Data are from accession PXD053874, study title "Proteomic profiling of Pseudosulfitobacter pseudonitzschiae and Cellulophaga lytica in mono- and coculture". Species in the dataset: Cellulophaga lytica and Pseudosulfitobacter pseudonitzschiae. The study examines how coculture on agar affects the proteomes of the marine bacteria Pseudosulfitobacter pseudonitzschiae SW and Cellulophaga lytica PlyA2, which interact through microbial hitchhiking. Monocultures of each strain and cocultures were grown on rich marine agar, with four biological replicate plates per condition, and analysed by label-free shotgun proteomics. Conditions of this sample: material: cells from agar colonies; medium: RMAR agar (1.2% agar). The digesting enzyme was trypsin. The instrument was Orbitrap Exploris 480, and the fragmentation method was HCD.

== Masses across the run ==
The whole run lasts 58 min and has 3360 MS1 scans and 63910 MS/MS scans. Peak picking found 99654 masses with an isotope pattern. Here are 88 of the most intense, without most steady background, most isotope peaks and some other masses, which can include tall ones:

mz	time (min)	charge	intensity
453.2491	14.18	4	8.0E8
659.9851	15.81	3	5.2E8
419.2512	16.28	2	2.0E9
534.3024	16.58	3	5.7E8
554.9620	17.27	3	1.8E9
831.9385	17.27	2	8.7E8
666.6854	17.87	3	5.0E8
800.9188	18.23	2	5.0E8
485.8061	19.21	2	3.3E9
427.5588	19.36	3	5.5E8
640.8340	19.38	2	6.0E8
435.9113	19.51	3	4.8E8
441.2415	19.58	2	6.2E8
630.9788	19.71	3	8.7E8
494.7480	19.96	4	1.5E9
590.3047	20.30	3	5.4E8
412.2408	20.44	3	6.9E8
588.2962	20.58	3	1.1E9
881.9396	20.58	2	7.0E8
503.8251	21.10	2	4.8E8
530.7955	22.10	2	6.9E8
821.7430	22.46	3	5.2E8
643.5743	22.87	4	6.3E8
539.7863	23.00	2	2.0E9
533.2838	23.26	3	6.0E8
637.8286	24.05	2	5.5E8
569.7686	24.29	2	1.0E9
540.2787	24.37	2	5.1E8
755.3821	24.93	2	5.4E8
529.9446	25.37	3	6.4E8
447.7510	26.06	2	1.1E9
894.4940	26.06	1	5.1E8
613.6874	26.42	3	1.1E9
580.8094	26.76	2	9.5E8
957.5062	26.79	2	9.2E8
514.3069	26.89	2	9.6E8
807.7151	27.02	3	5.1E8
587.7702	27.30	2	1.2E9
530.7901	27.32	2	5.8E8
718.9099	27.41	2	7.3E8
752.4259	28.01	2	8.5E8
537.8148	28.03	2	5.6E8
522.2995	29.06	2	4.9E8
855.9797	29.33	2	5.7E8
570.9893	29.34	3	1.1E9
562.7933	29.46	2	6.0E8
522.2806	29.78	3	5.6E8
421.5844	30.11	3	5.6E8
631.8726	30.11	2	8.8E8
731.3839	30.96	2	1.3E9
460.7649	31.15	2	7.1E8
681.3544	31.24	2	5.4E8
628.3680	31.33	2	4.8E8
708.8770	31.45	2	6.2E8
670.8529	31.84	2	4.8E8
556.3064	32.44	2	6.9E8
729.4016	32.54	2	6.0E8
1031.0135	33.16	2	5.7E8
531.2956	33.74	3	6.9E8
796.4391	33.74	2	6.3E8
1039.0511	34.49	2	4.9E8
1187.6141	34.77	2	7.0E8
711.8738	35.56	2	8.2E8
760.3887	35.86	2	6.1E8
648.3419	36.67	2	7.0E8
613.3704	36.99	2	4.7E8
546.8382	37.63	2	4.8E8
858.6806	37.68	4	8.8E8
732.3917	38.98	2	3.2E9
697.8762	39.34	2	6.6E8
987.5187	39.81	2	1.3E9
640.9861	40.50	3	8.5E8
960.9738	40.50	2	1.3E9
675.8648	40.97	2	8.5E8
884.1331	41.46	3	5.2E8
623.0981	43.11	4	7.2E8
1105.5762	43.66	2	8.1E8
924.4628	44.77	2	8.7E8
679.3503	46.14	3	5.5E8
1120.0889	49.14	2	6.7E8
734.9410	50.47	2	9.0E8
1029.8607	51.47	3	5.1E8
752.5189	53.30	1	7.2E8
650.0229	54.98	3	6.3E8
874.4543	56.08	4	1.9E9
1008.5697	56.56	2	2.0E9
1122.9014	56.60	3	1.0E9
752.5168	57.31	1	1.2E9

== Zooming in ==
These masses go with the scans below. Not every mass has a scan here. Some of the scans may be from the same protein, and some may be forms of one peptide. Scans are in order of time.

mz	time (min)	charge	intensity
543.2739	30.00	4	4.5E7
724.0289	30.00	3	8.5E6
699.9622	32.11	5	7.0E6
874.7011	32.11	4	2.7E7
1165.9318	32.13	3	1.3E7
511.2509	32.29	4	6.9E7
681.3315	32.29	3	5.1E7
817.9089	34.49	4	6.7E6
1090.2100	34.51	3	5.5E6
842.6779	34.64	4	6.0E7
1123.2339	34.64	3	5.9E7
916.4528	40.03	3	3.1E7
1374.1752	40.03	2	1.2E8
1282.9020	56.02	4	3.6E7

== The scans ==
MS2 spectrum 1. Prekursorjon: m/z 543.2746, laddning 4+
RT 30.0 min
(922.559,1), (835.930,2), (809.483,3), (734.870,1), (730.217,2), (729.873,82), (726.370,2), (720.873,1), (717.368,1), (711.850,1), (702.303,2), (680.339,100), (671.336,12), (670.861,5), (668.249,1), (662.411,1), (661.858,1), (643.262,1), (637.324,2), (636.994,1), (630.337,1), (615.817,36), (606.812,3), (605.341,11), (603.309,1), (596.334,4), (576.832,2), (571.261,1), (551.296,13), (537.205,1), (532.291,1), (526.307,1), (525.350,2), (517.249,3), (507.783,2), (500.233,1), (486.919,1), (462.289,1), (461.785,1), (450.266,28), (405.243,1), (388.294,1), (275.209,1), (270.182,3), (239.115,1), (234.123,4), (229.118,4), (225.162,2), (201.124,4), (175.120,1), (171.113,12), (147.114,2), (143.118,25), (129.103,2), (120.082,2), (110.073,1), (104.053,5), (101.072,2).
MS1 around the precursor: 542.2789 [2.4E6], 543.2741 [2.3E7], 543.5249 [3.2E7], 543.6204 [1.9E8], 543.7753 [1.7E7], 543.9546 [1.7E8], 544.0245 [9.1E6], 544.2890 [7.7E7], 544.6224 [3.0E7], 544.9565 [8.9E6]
Fragment assignments: 147.114 is y1; 275.209 is y2; 388.294 is y3; 525.350 is y4; 662.411 is y5; 809.483 is y6; 405.243 is y6^2; 922.559 is y7; 461.785 is y7^2; 526.307 is y8^2; 576.832 is y9^2; 605.341 is y10^2; 670.861 is y11^2; 835.930 is y14^2; 603.309 is y15^3; 636.994 is y16^3; 500.233 is b4; 571.261 is b5; 702.303 is b6; 129.103 is y1-H2O; 596.334 is y10-H2O^2; 661.858 is y11-H2O^2; 726.370 is y12-NH3^2; 234.123 is a2; 101.072 is immonium Q; 104.053 is immonium M; 110.073 is immonium H; 120.082 is immonium F; 462.289 is y7^2 13C; 637.324 is y16^3 13C
Best match: NFTHAMQMGTEIFHHLKK
Certainty: probable, 90%
Also possible: n/a

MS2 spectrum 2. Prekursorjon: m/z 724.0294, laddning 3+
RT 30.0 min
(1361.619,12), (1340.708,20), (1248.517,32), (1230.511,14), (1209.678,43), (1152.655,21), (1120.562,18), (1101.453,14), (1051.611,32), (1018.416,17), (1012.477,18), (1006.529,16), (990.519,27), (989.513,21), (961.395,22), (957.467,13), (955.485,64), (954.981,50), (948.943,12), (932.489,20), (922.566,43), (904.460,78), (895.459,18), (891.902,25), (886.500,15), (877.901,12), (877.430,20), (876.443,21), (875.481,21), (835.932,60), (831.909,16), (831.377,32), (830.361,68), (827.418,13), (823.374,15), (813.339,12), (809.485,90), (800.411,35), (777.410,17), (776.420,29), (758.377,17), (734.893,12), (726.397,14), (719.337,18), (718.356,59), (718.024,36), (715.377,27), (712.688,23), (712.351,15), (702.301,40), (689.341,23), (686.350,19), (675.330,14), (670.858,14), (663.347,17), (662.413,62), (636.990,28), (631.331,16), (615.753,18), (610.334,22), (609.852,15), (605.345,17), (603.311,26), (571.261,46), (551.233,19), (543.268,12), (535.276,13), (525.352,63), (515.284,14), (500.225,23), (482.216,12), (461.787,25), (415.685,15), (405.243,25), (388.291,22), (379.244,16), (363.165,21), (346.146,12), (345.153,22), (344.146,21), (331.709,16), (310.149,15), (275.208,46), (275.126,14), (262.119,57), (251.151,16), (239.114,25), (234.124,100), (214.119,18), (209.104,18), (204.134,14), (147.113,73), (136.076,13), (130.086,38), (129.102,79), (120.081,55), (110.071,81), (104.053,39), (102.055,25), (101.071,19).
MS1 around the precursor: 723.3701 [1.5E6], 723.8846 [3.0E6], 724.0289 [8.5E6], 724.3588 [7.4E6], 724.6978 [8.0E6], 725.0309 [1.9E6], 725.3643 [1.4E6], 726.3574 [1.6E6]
Same neutral mass as scan 1, at another charge and at about the same time. Recurring here: scan 1's y6^2, y7, y7^2, y10^2, y11^2, y14^2, y15^3 and y16^3.
Fragment assignments: 147.113 is y1; 275.208 is y2; 388.291 is y3; 525.352 is y4; 662.413 is y5; 331.709 is y5^2; 809.485 is y6; 405.243 is y6^2; 922.566 is y7; 461.787 is y7^2; 1051.611 is y8; 1152.655 is y9; 1209.678 is y10; 605.345 is y10^2; 1340.708 is y11; 670.858 is y11^2; 734.893 is y12^2; 800.411 is y13^2; 835.932 is y14^2; 904.460 is y15^2; 603.311 is y15^3; 954.981 is y16^2; 636.990 is y16^3; 262.119 is b2; 363.165 is b3; 500.225 is b4; 571.261 is b5; 702.301 is b6; 830.361 is b7; 415.685 is b7^2; 961.395 is b8; 1018.416 is b9; 1248.517 is b11; 1361.619 is b12; 823.374 is b14^2; 891.902 is b15^2; 1012.477 is b17^2; 129.102 is y1-H2O; 130.086 is y1-NH3; 827.418 is y14-NH3^2; 895.459 is y15-H2O^2; 345.153 is b3-H2O; 346.146 is b3-NH3; 482.216 is b4-H2O; 813.339 is b7-NH3; 1101.453 is b10-H2O; 551.233 is b10-H2O^2; 1230.511 is b11-H2O; 615.753 is b11-H2O^2; 234.124 is a2; 543.268 is a5; 718.024 is precursor-H2O^3; 718.356 is precursor-NH3^3; 209.104 is HA internal; 239.114 is TH internal; 251.151 is HL internal; 275.126 is HH internal; 379.244 is HLK internal; 535.276 is IFHH internal; 101.071 is immonium Q; 102.055 is immonium E; 104.053 is immonium M; 110.071 is immonium H; 120.081 is immonium F; 955.485 is y16^2 13C
Best match: NFTHAMQMGTEIFHHLKK
Certainty: confident, 99%
Also possible: n/a
Looks chimeric with: AAALNMVITETGAGK [z=2] - 204.134 is y2; 214.119 is b3; 776.420 is y8; 875.481 is y9; 1006.529 is y10; 1120.562 is y11

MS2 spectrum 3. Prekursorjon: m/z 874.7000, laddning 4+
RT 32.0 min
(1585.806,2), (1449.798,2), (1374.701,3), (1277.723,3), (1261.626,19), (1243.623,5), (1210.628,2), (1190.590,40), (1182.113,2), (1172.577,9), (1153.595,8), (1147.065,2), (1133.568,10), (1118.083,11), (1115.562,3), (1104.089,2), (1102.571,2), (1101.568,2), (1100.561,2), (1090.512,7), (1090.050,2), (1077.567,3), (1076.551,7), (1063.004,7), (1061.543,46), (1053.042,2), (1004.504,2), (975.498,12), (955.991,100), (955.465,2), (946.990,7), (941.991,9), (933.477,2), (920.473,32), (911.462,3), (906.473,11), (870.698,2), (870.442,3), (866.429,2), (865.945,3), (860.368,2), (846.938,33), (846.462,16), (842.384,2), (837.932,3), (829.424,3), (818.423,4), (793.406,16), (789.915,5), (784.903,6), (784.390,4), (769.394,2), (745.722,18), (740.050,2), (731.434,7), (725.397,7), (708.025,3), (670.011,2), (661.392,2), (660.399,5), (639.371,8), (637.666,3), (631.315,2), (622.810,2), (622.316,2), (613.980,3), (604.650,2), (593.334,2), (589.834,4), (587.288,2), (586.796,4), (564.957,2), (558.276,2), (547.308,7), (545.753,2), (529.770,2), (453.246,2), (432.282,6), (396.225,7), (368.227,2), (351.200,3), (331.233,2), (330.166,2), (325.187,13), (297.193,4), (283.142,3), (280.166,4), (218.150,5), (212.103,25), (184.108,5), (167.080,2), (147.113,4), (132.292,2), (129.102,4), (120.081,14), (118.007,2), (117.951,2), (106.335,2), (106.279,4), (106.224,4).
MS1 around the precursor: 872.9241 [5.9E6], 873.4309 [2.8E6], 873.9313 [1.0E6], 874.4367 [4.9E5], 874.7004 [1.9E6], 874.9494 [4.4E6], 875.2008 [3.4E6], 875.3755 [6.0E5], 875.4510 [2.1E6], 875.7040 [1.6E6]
Fragment assignments: 147.113 is y1; 218.150 is y2; 331.233 is y3; 432.282 is y4; 547.308 is y5; 660.399 is y6; 731.434 is y7; 846.462 is y8; 975.498 is y9; 1076.551 is y10; 1133.568 is y11; 1190.590 is y12; 1261.626 is y13; 631.315 is y13^2; 1374.701 is y14; 1585.806 is y16; 793.406 is y16^2; 593.334 is b5; 589.834 is b11^2; 1277.723 is b12; 639.371 is b12^2; 1449.798 is b14; 725.397 is b14^2; 789.915 is b15^2; 818.423 is b16^2; 846.938 is b17^2; 564.957 is b17^3; 920.473 is b18^2; 613.980 is b18^3; 955.991 is b19^2; 637.666 is b19^3; 1004.504 is b20^2; 670.011 is b20^3; 1061.543 is b21^2; 708.025 is b21^3; 1118.083 is b22^2; 745.722 is b22^3; 1153.595 is b23^2; 769.394 is b23^3; 1182.113 is b24^2; 1210.628 is b25^2; 129.102 is y1-H2O; 829.424 is y8-NH3; 529.770 is y10-H2O^2; 1115.562 is y11-H2O; 558.276 is y11-H2O^2; 1172.577 is y12-H2O; 586.796 is y12-H2O^2; 587.288 is y12-NH3^2; 1243.623 is y13-H2O; 622.316 is y13-H2O^2; 622.810 is y13-NH3^2; 784.390 is y16-H2O^2; 784.903 is y16-NH3^2; 837.932 is b17-H2O^2; 911.462 is b18-H2O^2; 946.990 is b19-H2O^2; 1053.042 is b21-NH3^2; 870.442 is precursor-NH3^4; 184.108 is PN-CO internal; 212.103 is PN internal; 283.142 is APN internal; 325.187 is PNL internal; 330.166 is LDT internal; 396.225 is APNL internal; 453.246 is PNLAG internal; 120.081 is immonium F; 870.698 is precursor-NH3^4 13C
Best match: KVLHDRGLSTAVGDEGGFAPNLAGGTEDALDTIAK
Certainty: confident, 99%
Also possible: n/a

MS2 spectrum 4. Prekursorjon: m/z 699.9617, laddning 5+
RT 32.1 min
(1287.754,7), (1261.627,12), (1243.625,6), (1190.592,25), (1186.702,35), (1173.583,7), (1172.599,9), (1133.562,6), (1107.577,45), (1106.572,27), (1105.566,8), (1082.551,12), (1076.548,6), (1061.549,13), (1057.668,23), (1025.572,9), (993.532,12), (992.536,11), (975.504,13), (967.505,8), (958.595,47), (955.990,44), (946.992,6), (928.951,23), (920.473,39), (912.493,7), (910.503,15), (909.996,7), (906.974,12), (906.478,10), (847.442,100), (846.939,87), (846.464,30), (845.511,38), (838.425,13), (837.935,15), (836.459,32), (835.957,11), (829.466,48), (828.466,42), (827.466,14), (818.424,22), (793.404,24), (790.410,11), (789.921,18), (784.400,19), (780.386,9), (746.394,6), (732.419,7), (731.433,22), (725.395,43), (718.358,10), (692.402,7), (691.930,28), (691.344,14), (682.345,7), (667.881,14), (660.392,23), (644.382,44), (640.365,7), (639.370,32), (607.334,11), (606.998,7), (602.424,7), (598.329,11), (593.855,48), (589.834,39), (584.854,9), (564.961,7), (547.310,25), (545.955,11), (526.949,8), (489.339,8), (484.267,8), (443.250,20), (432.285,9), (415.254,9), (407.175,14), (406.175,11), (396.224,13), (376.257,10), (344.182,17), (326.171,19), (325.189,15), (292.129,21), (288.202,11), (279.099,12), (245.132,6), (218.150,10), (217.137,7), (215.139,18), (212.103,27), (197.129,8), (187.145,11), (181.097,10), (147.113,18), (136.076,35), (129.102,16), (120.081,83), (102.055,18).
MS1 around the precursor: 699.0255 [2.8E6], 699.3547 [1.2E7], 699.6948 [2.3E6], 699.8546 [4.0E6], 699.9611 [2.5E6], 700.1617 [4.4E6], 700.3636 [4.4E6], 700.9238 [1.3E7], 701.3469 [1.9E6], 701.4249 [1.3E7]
Same neutral mass as scan 3, at another charge and at about the same time. The peaks in common include that scan's y7, y8, y9, y10, y11, y12, y13 and y16^2.
Fragment assignments: 147.113 is y1; 218.150 is y2; 432.285 is y4; 547.310 is y5; 660.392 is y6; 731.433 is y7; 846.464 is y8; 975.504 is y9; 1076.548 is y10; 1133.562 is y11; 1190.592 is y12; 1261.627 is y13; 793.404 is y16^2; 589.834 is b11^2; 639.370 is b12^2; 667.881 is b13^2; 725.395 is b14^2; 789.921 is b15^2; 526.949 is b15^3; 818.424 is b16^2; 545.955 is b16^3; 846.939 is b17^2; 564.961 is b17^3; 920.473 is b18^2; 955.990 is b19^2; 1061.549 is b21^2; 129.102 is y1-H2O; 415.254 is y4-NH3; 1172.599 is y12-H2O; 1173.583 is y12-NH3; 1243.625 is y13-H2O; 784.400 is y16-H2O^2; 732.419 is b6-NH3; 837.935 is b17-H2O^2; 838.425 is b17-NH3^2; 946.992 is b19-H2O^2; 325.189 is PNL internal; 396.224 is APNL internal; 102.055 is immonium E; 120.081 is immonium F; 847.442 is b17^2 13C
Best match: KVLHDRGLSTAVGDEGGFAPNLAGGTEDALDTIAK
Certainty: confident, 99%
Also possible: n/a
Looks chimeric with: LTEVINELLTKK [z=2] - 215.139 is b2; 344.182 is b3; 376.257 is y3; 443.250 is b4; 489.339 is y4; 602.424 is y5; 845.511 is y7; 958.595 is y8; 1057.668 is y9; 1186.702 is y10; 1287.754 is y11

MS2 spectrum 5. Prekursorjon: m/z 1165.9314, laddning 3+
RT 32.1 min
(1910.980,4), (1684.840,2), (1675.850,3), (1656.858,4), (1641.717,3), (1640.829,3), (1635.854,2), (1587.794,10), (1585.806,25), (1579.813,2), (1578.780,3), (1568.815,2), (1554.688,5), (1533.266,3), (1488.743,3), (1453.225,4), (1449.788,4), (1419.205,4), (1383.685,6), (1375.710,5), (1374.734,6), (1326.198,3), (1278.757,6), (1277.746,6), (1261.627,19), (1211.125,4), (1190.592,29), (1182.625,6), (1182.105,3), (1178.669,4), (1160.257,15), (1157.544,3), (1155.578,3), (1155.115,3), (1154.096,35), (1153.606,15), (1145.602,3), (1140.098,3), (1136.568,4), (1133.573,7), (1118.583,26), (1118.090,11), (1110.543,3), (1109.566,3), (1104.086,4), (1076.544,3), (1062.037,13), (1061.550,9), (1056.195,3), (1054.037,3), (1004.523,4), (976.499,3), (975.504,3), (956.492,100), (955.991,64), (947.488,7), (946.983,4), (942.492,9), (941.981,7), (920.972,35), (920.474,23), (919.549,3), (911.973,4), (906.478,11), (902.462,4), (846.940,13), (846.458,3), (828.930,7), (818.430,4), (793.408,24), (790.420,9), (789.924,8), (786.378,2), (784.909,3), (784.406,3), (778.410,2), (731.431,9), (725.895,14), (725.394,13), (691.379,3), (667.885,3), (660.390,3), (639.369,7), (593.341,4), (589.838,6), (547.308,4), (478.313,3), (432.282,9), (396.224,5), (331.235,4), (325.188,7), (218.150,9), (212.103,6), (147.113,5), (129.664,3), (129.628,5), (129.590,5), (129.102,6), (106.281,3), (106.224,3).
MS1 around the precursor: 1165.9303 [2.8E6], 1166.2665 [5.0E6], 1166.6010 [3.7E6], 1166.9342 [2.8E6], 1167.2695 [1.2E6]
The same neutral mass as scan 4, at another charge and at about the same time. Recurring here: scan 4's y7, y8, y9, y10, y11, y12, y13 and y16^2.
Fragment assignments: 147.113 is y1; 218.150 is y2; 331.235 is y3; 432.282 is y4; 547.308 is y5; 660.390 is y6; 731.431 is y7; 846.458 is y8; 975.504 is y9; 1076.544 is y10; 1133.573 is y11; 1190.592 is y12; 1261.627 is y13; 1374.734 is y14; 1488.743 is y15; 1585.806 is y16; 793.408 is y16^2; 1656.858 is y17; 828.930 is y17^2; 902.462 is y18^2; 478.313 is b4; 593.341 is b5; 919.549 is b8; 1178.669 is b11; 589.838 is b11^2; 1277.746 is b12; 639.369 is b12^2; 667.885 is b13^2; 1449.788 is b14; 725.394 is b14^2; 789.924 is b15^2; 1635.854 is b16; 818.430 is b16^2; 846.940 is b17^2; 920.474 is b18^2; 1910.980 is b19; 955.991 is b19^2; 1004.523 is b20^2; 1061.550 is b21^2; 1118.090 is b22^2; 1153.606 is b23^2; 1182.105 is b24^2; 129.102 is y1-H2O; 784.406 is y16-H2O^2; 1675.850 is b17-NH3; 911.973 is b18-NH3^2; 946.983 is b19-H2O^2; 947.488 is b19-NH3^2; 1109.566 is b22-NH3^2; 1160.257 is precursor-NH3^3; 212.103 is PN internal; 325.188 is PNL internal; 396.224 is APNL internal; 725.895 is b14^2 13C; 784.909 is y16-H2O^2 13C; 790.420 is b15^2 13C; 920.972 is b18^2 13C; 956.492 is b19^2 13C; 976.499 is y9 13C; 1118.583 is b22^2 13C; 1278.757 is b12 13C
Best match: KVLHDRGLSTAVGDEGGFAPNLAGGTEDALDTIAK
Certainty: confident, 99%
Also possible: n/a

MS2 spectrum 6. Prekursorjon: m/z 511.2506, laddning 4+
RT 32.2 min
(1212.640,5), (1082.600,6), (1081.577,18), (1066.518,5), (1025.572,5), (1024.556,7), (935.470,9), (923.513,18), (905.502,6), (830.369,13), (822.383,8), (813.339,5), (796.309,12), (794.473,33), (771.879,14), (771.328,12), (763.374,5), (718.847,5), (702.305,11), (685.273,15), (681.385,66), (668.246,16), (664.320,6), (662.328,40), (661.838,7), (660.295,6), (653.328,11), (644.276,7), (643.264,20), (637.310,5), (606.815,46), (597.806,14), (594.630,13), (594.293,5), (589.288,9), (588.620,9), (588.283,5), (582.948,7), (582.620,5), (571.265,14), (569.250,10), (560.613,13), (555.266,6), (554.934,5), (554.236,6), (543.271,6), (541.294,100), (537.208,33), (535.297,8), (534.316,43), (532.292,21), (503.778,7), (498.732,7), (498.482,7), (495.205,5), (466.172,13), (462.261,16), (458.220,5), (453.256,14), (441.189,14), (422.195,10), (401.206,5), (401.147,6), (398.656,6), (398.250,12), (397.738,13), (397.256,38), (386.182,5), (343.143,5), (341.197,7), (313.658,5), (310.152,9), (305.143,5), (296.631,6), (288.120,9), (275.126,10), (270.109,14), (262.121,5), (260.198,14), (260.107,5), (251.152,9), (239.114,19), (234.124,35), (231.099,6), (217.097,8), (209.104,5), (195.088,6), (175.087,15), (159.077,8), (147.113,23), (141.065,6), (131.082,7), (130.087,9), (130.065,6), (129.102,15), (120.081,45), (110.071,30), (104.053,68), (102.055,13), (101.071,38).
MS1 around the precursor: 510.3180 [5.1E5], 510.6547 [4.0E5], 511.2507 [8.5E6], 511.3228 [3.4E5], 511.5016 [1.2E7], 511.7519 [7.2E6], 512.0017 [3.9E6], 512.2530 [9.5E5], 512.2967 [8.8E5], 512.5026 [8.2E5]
Against scan 2, the neutral mass is about 128.09 Da lighter. Shared peaks include scan 2's b2, b5, b6, b7 and y1. Shifted by that mass, divided by the ion's charge: that scan's y3 to 260.198 (y2 here), y4 to 397.256 (y3 here), y5 to 534.316 (y4 here), y6 to 681.385 (y5 here), y6^2 to 341.197 (y5^2 here).
Fragment assignments: 147.113 is y1; 260.198 is y2; 397.256 is y3; 534.316 is y4; 681.385 is y5; 341.197 is y5^2; 794.473 is y6; 397.738 is y6^2; 923.513 is y7; 462.261 is y7^2; 1024.556 is y8; 1081.577 is y9; 541.294 is y9^2; 606.815 is y10^2; 771.879 is y13^2; 560.613 is y14^3; 594.293 is y15^3; 262.121 is b2; 571.265 is b5; 702.305 is b6; 830.369 is b7; 129.102 is y1-H2O; 130.087 is y1-NH3; 905.502 is y7-H2O; 453.256 is y7-H2O^2; 503.778 is y8-H2O^2; 532.292 is y9-H2O^2; 597.806 is y10-H2O^2; 661.838 is y11-H2O^2; 662.328 is y11-NH3^2; 763.374 is y13-NH3^2; 554.236 is b5-NH3; 685.273 is b6-NH3; 343.143 is b6-NH3^2; 813.339 is b7-NH3; 234.124 is a2; 543.271 is a5; 131.082 is GT-CO internal; 141.065 is GT-H2O internal; 159.077 is GT internal; 209.104 is HA internal; 231.099 is TE internal; 239.114 is TH internal; 251.152 is HL internal; 260.107 is MQ internal; 270.109 is GTE-H2O internal; 275.126 is HH internal; 288.120 is GTE internal; 310.152 is THA internal; 386.182 is FTH internal; 401.206 is GTEI internal; 422.195 is FHH internal; 441.189 is THAM internal; 101.071 is immonium Q; 102.055 is immonium E; 104.053 is immonium M; 110.071 is immonium H; 120.081 is immonium F
Best match: NFTHAMQMGTEIFHHLK
Certainty: confident, 99%
Also possible: n/a

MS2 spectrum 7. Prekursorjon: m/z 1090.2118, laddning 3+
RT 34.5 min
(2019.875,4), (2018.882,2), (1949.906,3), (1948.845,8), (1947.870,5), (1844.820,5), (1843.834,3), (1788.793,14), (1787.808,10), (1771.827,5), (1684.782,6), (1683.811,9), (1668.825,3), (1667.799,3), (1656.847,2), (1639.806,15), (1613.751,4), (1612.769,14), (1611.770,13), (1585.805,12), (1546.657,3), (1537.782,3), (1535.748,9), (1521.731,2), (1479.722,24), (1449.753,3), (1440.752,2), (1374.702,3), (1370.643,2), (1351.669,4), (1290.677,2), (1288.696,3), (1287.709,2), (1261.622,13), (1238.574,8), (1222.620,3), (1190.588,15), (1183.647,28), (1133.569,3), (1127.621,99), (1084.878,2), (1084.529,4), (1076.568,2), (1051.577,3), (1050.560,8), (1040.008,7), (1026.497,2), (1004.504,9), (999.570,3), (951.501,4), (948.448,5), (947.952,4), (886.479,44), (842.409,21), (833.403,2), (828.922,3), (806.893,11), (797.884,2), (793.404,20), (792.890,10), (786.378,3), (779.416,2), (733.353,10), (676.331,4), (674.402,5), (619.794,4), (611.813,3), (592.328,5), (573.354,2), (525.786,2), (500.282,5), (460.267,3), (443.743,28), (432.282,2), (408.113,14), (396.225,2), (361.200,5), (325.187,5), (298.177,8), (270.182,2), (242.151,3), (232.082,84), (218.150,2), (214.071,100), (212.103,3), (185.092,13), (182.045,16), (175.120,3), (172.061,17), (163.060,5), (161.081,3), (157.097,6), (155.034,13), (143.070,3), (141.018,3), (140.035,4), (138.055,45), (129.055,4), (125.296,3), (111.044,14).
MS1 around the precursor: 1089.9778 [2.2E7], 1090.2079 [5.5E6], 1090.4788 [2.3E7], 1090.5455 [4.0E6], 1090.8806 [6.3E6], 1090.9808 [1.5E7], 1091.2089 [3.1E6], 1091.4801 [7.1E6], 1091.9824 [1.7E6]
Compared with scan 3, the neutral mass is about 227.16 Da lighter. The peaks in common include scan 3's y2, y4, y11, y12, y13, y14, y16 and y16^2. Shifted by that mass, divided by the ion's charge: scan 3's b12 to 1050.560 (b10 here), b12^2 to 525.786 (b10^2 here), b14 to 1222.620 (b12 here), b14^2 to 611.813 (b12^2 here), b15^2 to 676.331 (b13^2 here).
Fragment assignments: 218.150 is y2; 432.282 is y4; 1133.569 is y11; 1190.588 is y12; 1261.622 is y13; 1374.702 is y14; 1585.805 is y16; 793.404 is y16^2; 1656.847 is y17; 828.922 is y17^2; 779.416 is b7; 951.501 is b9; 1050.560 is b10; 525.786 is b10^2; 1222.620 is b12; 611.813 is b12^2; 1351.669 is b13; 676.331 is b13^2; 733.353 is b15^2; 1612.769 is b16; 806.893 is b16^2; 1683.811 is b17; 842.409 is b17^2; 947.952 is b19^2; 1004.504 is b20^2; 1040.008 is b21^2; 1639.806 is y17-NH3; 797.884 is b16-H2O^2; 833.403 is b17-H2O^2; 1084.529 is precursor-NH3^3; 242.151 is LAG internal; 325.187 is PNL internal; 396.225 is APNL internal; 948.448 is b19^2 13C
Best match: LHDRGLSTAVGDEGGFAPNLAGGTEDALDTIAK
Certainty: probable, 90%
Also possible: n/a

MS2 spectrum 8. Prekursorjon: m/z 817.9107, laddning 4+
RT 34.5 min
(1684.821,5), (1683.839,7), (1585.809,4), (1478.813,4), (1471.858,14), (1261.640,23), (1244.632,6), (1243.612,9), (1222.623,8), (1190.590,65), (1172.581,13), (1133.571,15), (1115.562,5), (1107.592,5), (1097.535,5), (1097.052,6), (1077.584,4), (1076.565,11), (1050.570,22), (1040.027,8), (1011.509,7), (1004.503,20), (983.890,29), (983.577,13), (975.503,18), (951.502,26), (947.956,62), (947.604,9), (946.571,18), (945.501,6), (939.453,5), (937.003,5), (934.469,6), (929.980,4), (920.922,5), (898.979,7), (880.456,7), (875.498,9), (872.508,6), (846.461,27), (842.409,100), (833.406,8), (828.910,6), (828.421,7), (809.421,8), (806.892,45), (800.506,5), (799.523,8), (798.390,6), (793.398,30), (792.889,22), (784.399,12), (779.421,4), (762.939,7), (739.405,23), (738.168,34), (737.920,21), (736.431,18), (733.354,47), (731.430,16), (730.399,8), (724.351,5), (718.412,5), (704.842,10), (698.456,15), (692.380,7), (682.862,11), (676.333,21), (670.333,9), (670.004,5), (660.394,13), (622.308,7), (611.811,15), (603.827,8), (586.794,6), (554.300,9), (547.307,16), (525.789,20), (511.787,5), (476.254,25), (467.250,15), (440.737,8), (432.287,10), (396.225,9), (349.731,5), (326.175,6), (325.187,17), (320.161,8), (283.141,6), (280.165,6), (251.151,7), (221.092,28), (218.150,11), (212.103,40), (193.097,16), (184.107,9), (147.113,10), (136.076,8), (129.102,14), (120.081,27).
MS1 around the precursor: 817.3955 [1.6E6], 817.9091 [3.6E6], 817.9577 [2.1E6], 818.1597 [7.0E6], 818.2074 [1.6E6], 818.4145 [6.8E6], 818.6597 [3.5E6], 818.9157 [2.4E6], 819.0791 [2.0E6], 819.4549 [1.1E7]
The same neutral mass as scan 7, at another charge and at about the same time. Shared peaks include that scan's b21^2, y2, y4, y11, y12, y13, y16 and y16^2.
Fragment assignments: 147.113 is y1; 218.150 is y2; 432.287 is y4; 547.307 is y5; 660.394 is y6; 731.430 is y7; 846.461 is y8; 975.503 is y9; 1076.565 is y10; 1133.571 is y11; 1190.590 is y12; 1261.640 is y13; 1585.809 is y16; 793.398 is y16^2; 251.151 is b2; 692.380 is b6; 779.421 is b7; 880.456 is b8; 440.737 is b8^2; 951.502 is b9; 476.254 is b9^2; 1050.570 is b10; 525.789 is b10^2; 1107.592 is b11; 554.300 is b11^2; 1222.623 is b12; 611.811 is b12^2; 676.333 is b13^2; 704.842 is b14^2; 733.354 is b15^2; 806.892 is b16^2; 842.409 is b17^2; 947.956 is b19^2; 1004.503 is b20^2; 670.004 is b20^3; 1040.027 is b21^2; 1097.052 is b23^2; 129.102 is y1-H2O; 1115.562 is y11-H2O; 1172.581 is y12-H2O; 586.794 is y12-H2O^2; 1243.612 is y13-H2O; 622.308 is y13-H2O^2; 784.399 is y16-H2O^2; 934.469 is b9-NH3; 467.250 is b9-H2O^2; 724.351 is b15-H2O^2; 798.390 is b16-NH3^2; 833.406 is b17-H2O^2; 939.453 is b19-NH3^2; 184.107 is PN-CO internal; 212.103 is PN internal; 283.141 is APN internal; 325.187 is PNL internal; 396.225 is APNL internal; 120.081 is immonium F; 670.333 is b20^3 13C
Best match: LHDRGLSTAVGDEGGFAPNLAGGTEDALDTIAK
Certainty: confident, 99%
Also possible: n/a

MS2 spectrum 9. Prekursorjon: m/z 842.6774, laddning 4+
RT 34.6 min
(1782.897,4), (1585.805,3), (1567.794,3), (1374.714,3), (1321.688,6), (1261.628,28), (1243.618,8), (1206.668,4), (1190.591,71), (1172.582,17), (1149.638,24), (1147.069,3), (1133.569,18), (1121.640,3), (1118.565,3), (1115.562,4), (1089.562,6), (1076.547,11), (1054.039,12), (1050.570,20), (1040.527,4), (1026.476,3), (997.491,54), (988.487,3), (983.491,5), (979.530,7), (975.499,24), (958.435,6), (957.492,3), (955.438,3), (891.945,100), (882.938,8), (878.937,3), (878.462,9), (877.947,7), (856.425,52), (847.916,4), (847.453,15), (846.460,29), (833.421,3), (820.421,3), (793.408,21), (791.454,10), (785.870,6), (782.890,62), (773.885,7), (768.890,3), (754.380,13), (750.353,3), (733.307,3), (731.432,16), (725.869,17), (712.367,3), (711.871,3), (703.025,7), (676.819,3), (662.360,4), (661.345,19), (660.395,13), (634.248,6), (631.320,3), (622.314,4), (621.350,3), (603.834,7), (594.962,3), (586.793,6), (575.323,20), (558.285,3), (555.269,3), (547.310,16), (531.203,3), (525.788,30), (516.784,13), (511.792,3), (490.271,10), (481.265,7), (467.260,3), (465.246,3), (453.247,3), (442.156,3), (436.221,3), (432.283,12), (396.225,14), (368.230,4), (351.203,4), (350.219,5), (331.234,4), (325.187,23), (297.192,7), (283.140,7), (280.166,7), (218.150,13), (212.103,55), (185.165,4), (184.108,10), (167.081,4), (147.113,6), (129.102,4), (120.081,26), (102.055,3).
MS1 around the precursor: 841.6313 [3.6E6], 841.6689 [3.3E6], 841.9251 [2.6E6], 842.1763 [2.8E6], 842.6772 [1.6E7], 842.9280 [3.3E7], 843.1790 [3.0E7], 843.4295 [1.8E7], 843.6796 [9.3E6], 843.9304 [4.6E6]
Relative to scan 8, the neutral mass is about 99.07 Da heavier. Shared peaks include that scan's y8, y9, y10, y11, y12, y13, y16 and y16^2. Moved by the same mass, divided by the ion's charge: that scan's b2 to 350.219 (b3 here), b6 to 791.454 (b7 here), b8 to 979.530 (b9 here), b8^2 to 490.271 (b9^2 here), b9 to 1050.570 (b10 here).
Fragment assignments: 147.113 is y1; 218.150 is y2; 331.234 is y3; 432.283 is y4; 547.310 is y5; 660.395 is y6; 731.432 is y7; 846.460 is y8; 975.499 is y9; 1076.547 is y10; 1133.569 is y11; 1190.591 is y12; 1261.628 is y13; 631.320 is y13^2; 1374.714 is y14; 1585.805 is y16; 793.408 is y16^2; 350.219 is b3; 465.246 is b4; 621.350 is b5; 791.454 is b7; 979.530 is b9; 490.271 is b9^2; 1050.570 is b10; 525.788 is b10^2; 1149.638 is b11; 575.323 is b11^2; 1206.668 is b12; 603.834 is b12^2; 1321.688 is b13; 661.345 is b13^2; 725.869 is b14^2; 754.380 is b15^2; 782.890 is b16^2; 856.425 is b17^2; 891.945 is b18^2; 594.962 is b18^3; 997.491 is b20^2; 1054.039 is b21^2; 703.025 is b21^3; 1089.562 is b22^2; 129.102 is y1-H2O; 957.492 is y9-H2O; 1115.562 is y11-H2O; 558.285 is y11-H2O^2; 1172.582 is y12-H2O; 586.793 is y12-H2O^2; 1243.618 is y13-H2O; 622.314 is y13-H2O^2; 1567.794 is y16-H2O; 820.421 is y17-NH3^2; 481.265 is b9-H2O^2; 516.784 is b10-H2O^2; 773.885 is b16-H2O^2; 847.916 is b17-NH3^2; 882.938 is b18-H2O^2; 988.487 is b20-H2O^2; 185.165 is a2; 1121.640 is a11; 184.108 is PN-CO internal; 212.103 is PN internal; 283.140 is APN internal; 325.187 is PNL internal; 396.225 is APNL internal; 453.247 is PNLAG internal; 102.055 is immonium E; 120.081 is immonium F
Best match: VLHDRGLSTAVGDEGGFAPNLAGGTEDALDTIAK
Certainty: confident, 99%
Also possible: n/a

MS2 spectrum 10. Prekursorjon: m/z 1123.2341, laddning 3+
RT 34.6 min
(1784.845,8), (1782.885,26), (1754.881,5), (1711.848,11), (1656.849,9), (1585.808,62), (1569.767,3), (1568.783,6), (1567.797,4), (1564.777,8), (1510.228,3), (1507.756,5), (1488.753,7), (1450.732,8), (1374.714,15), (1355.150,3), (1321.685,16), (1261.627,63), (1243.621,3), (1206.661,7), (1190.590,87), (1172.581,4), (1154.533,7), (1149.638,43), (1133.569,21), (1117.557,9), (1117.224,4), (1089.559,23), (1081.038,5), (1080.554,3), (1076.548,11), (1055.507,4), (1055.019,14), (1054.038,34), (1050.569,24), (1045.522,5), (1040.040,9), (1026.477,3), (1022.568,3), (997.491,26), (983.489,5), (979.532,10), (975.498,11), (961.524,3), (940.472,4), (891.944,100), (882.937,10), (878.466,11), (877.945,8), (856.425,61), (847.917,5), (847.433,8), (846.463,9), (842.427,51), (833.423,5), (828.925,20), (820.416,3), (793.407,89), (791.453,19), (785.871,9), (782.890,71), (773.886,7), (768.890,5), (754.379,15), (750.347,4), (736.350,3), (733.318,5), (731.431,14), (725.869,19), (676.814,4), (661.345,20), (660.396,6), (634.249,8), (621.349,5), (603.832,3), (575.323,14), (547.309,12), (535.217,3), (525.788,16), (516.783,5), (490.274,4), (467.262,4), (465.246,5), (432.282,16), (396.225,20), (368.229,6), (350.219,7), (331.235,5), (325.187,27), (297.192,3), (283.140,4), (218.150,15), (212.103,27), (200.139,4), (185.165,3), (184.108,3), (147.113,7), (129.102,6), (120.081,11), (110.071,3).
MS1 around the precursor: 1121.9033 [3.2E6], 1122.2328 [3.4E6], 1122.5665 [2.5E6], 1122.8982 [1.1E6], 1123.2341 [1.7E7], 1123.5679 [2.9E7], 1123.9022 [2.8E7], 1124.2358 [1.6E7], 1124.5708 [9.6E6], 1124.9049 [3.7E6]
Same neutral mass as scan 9, in a different charge state and at about the same time. Recurring here: scan 9's y9, y10, y11, y12, y13, y14, y16 and y16^2.
Fragment assignments: 147.113 is y1; 218.150 is y2; 331.235 is y3; 432.282 is y4; 547.309 is y5; 660.396 is y6; 731.431 is y7; 846.463 is y8; 975.498 is y9; 1076.548 is y10; 1133.569 is y11; 1190.590 is y12; 1261.627 is y13; 1374.714 is y14; 1488.753 is y15; 1585.808 is y16; 793.407 is y16^2; 1656.849 is y17; 828.925 is y17^2; 350.219 is b3; 465.246 is b4; 621.349 is b5; 791.453 is b7; 979.532 is b9; 490.274 is b9^2; 1050.569 is b10; 525.788 is b10^2; 1149.638 is b11; 575.323 is b11^2; 1206.661 is b12; 603.832 is b12^2; 1321.685 is b13; 661.345 is b13^2; 1450.732 is b14; 725.869 is b14^2; 1507.756 is b15; 754.379 is b15^2; 1564.777 is b16; 782.890 is b16^2; 1711.848 is b17; 856.425 is b17^2; 1782.885 is b18; 891.944 is b18^2; 940.472 is b19^2; 997.491 is b20^2; 1054.038 is b21^2; 1089.559 is b22^2; 129.102 is y1-H2O; 200.139 is y2-H2O; 1172.581 is y12-H2O; 1243.621 is y13-H2O; 1567.797 is y16-H2O; 1568.783 is y16-NH3; 820.416 is y17-NH3^2; 1569.767 is y32-NH3^2; 961.524 is b9-H2O; 516.783 is b10-H2O^2; 773.886 is b16-H2O^2; 847.917 is b17-NH3^2; 882.937 is b18-H2O^2; 1045.522 is b21-NH3^2; 1080.554 is b22-H2O^2; 1081.038 is b22-NH3^2; 1510.228 is b31-H2O^2; 185.165 is a2; 1022.568 is a10; 1754.881 is a18; 1117.224 is precursor-H2O^3; 1117.557 is precursor-NH3^3; 184.108 is PN-CO internal; 212.103 is PN internal; 283.140 is APN internal; 325.187 is PNL internal; 396.225 is APNL internal; 110.071 is immonium H; 120.081 is immonium F
Best match: VLHDRGLSTAVGDEGGFAPNLAGGTEDALDTIAK
Certainty: confident, 99%
Also possible: n/a

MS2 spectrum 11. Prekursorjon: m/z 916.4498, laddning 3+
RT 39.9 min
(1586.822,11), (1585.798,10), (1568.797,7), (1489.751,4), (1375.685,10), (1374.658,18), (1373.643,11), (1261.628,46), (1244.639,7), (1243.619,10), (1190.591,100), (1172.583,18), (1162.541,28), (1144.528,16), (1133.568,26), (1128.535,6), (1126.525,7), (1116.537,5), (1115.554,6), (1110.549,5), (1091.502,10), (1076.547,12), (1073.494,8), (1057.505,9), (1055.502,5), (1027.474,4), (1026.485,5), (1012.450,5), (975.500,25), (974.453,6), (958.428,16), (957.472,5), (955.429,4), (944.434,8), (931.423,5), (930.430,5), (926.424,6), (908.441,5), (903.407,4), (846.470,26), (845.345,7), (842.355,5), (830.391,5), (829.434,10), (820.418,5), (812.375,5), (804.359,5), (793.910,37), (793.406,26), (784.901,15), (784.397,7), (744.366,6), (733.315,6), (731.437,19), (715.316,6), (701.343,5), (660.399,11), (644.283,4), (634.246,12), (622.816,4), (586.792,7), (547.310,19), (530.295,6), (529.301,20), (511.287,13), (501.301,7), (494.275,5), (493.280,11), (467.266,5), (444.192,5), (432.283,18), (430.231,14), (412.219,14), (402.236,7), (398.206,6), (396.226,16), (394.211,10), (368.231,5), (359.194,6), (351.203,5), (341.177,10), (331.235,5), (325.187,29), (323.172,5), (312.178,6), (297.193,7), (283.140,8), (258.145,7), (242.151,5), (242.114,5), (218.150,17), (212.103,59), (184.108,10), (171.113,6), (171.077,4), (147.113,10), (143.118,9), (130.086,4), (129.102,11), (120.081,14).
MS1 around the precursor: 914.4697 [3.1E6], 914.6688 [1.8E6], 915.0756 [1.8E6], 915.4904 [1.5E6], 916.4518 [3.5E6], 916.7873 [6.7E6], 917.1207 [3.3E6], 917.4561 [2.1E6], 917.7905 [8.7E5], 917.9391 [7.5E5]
Relative to scan 7, this peptide measures about 521.29 Da lighter. Shared peaks include scan 7's y2, y4, y11, y12, y13, y16 and y16^2. Shifted by that mass: scan 7's b12 to 701.343 (b8 here), b13 to 830.391 (b9 here), b16 to 1091.502 (b12 here), b17 to 1162.541 (b13 here).
Fragment assignments: 147.113 is y1; 218.150 is y2; 331.235 is y3; 432.283 is y4; 547.310 is y5; 660.399 is y6; 731.437 is y7; 975.500 is y9; 1076.547 is y10; 1133.568 is y11; 1190.591 is y12; 1261.628 is y13; 1585.798 is y16; 793.406 is y16^2; 171.113 is b2; 258.145 is b3; 359.194 is b4; 430.231 is b5; 529.301 is b6; 701.343 is b8; 830.391 is b9; 944.434 is b11; 1091.502 is b12; 1162.541 is b13; 1373.643 is b15; 129.102 is y1-H2O; 130.086 is y1-NH3; 829.434 is y8-NH3; 1115.554 is y11-H2O; 1116.537 is y11-NH3; 1172.583 is y12-H2O; 586.792 is y12-H2O^2; 1243.619 is y13-H2O; 1568.797 is y16-NH3; 784.397 is y16-H2O^2; 784.901 is y16-NH3^2; 820.418 is y17-NH3^2; 412.219 is b5-H2O; 511.287 is b6-H2O; 812.375 is b9-H2O; 926.424 is b11-H2O; 1073.494 is b12-H2O; 1144.528 is b13-H2O; 143.118 is a2; 402.236 is a5; 501.301 is a6; 184.108 is PN-CO internal; 212.103 is PN internal; 242.151 is LAG internal; 283.140 is APN internal; 325.187 is PNL internal; 396.226 is APNL internal; 120.081 is immonium F; 793.910 is y16^2 13C; 1374.658 is b15 13C
Best match: GLSTAVGDEGGFAPNLAGGTEDALDTIAK
Certainty: confident, 99%
Also possible: n/a

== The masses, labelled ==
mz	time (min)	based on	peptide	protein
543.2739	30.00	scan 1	NFTHAMQMGTEIFHHLKK	eno
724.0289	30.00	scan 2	NFTHAMQMGTEIFHHLKK	eno
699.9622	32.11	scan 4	KVLHDRGLSTAVGDEGGFAPNLAGGTEDALDTIAK	eno
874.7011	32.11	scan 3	KVLHDRGLSTAVGDEGGFAPNLAGGTEDALDTIAK	eno
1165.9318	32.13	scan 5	KVLHDRGLSTAVGDEGGFAPNLAGGTEDALDTIAK	eno
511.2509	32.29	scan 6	NFTHAMQMGTEIFHHLK	eno
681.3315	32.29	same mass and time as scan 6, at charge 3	NFTHAMQMGTEIFHHLK	eno
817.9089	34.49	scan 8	LHDRGLSTAVGDEGGFAPNLAGGTEDALDTIAK	eno
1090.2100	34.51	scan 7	LHDRGLSTAVGDEGGFAPNLAGGTEDALDTIAK	eno
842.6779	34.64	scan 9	VLHDRGLSTAVGDEGGFAPNLAGGTEDALDTIAK	eno
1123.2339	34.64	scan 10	VLHDRGLSTAVGDEGGFAPNLAGGTEDALDTIAK	eno
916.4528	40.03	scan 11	GLSTAVGDEGGFAPNLAGGTEDALDTIAK	eno
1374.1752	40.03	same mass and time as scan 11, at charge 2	GLSTAVGDEGGFAPNLAGGTEDALDTIAK	eno
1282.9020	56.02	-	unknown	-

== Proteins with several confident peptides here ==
- Scans 1, 2, 3, 4, 5, 6, 7, 8, 9, 10 and 11: 6 peptides of Enolase (eno, F0RF21). These scans cover residues 173-224 of its 430 residues.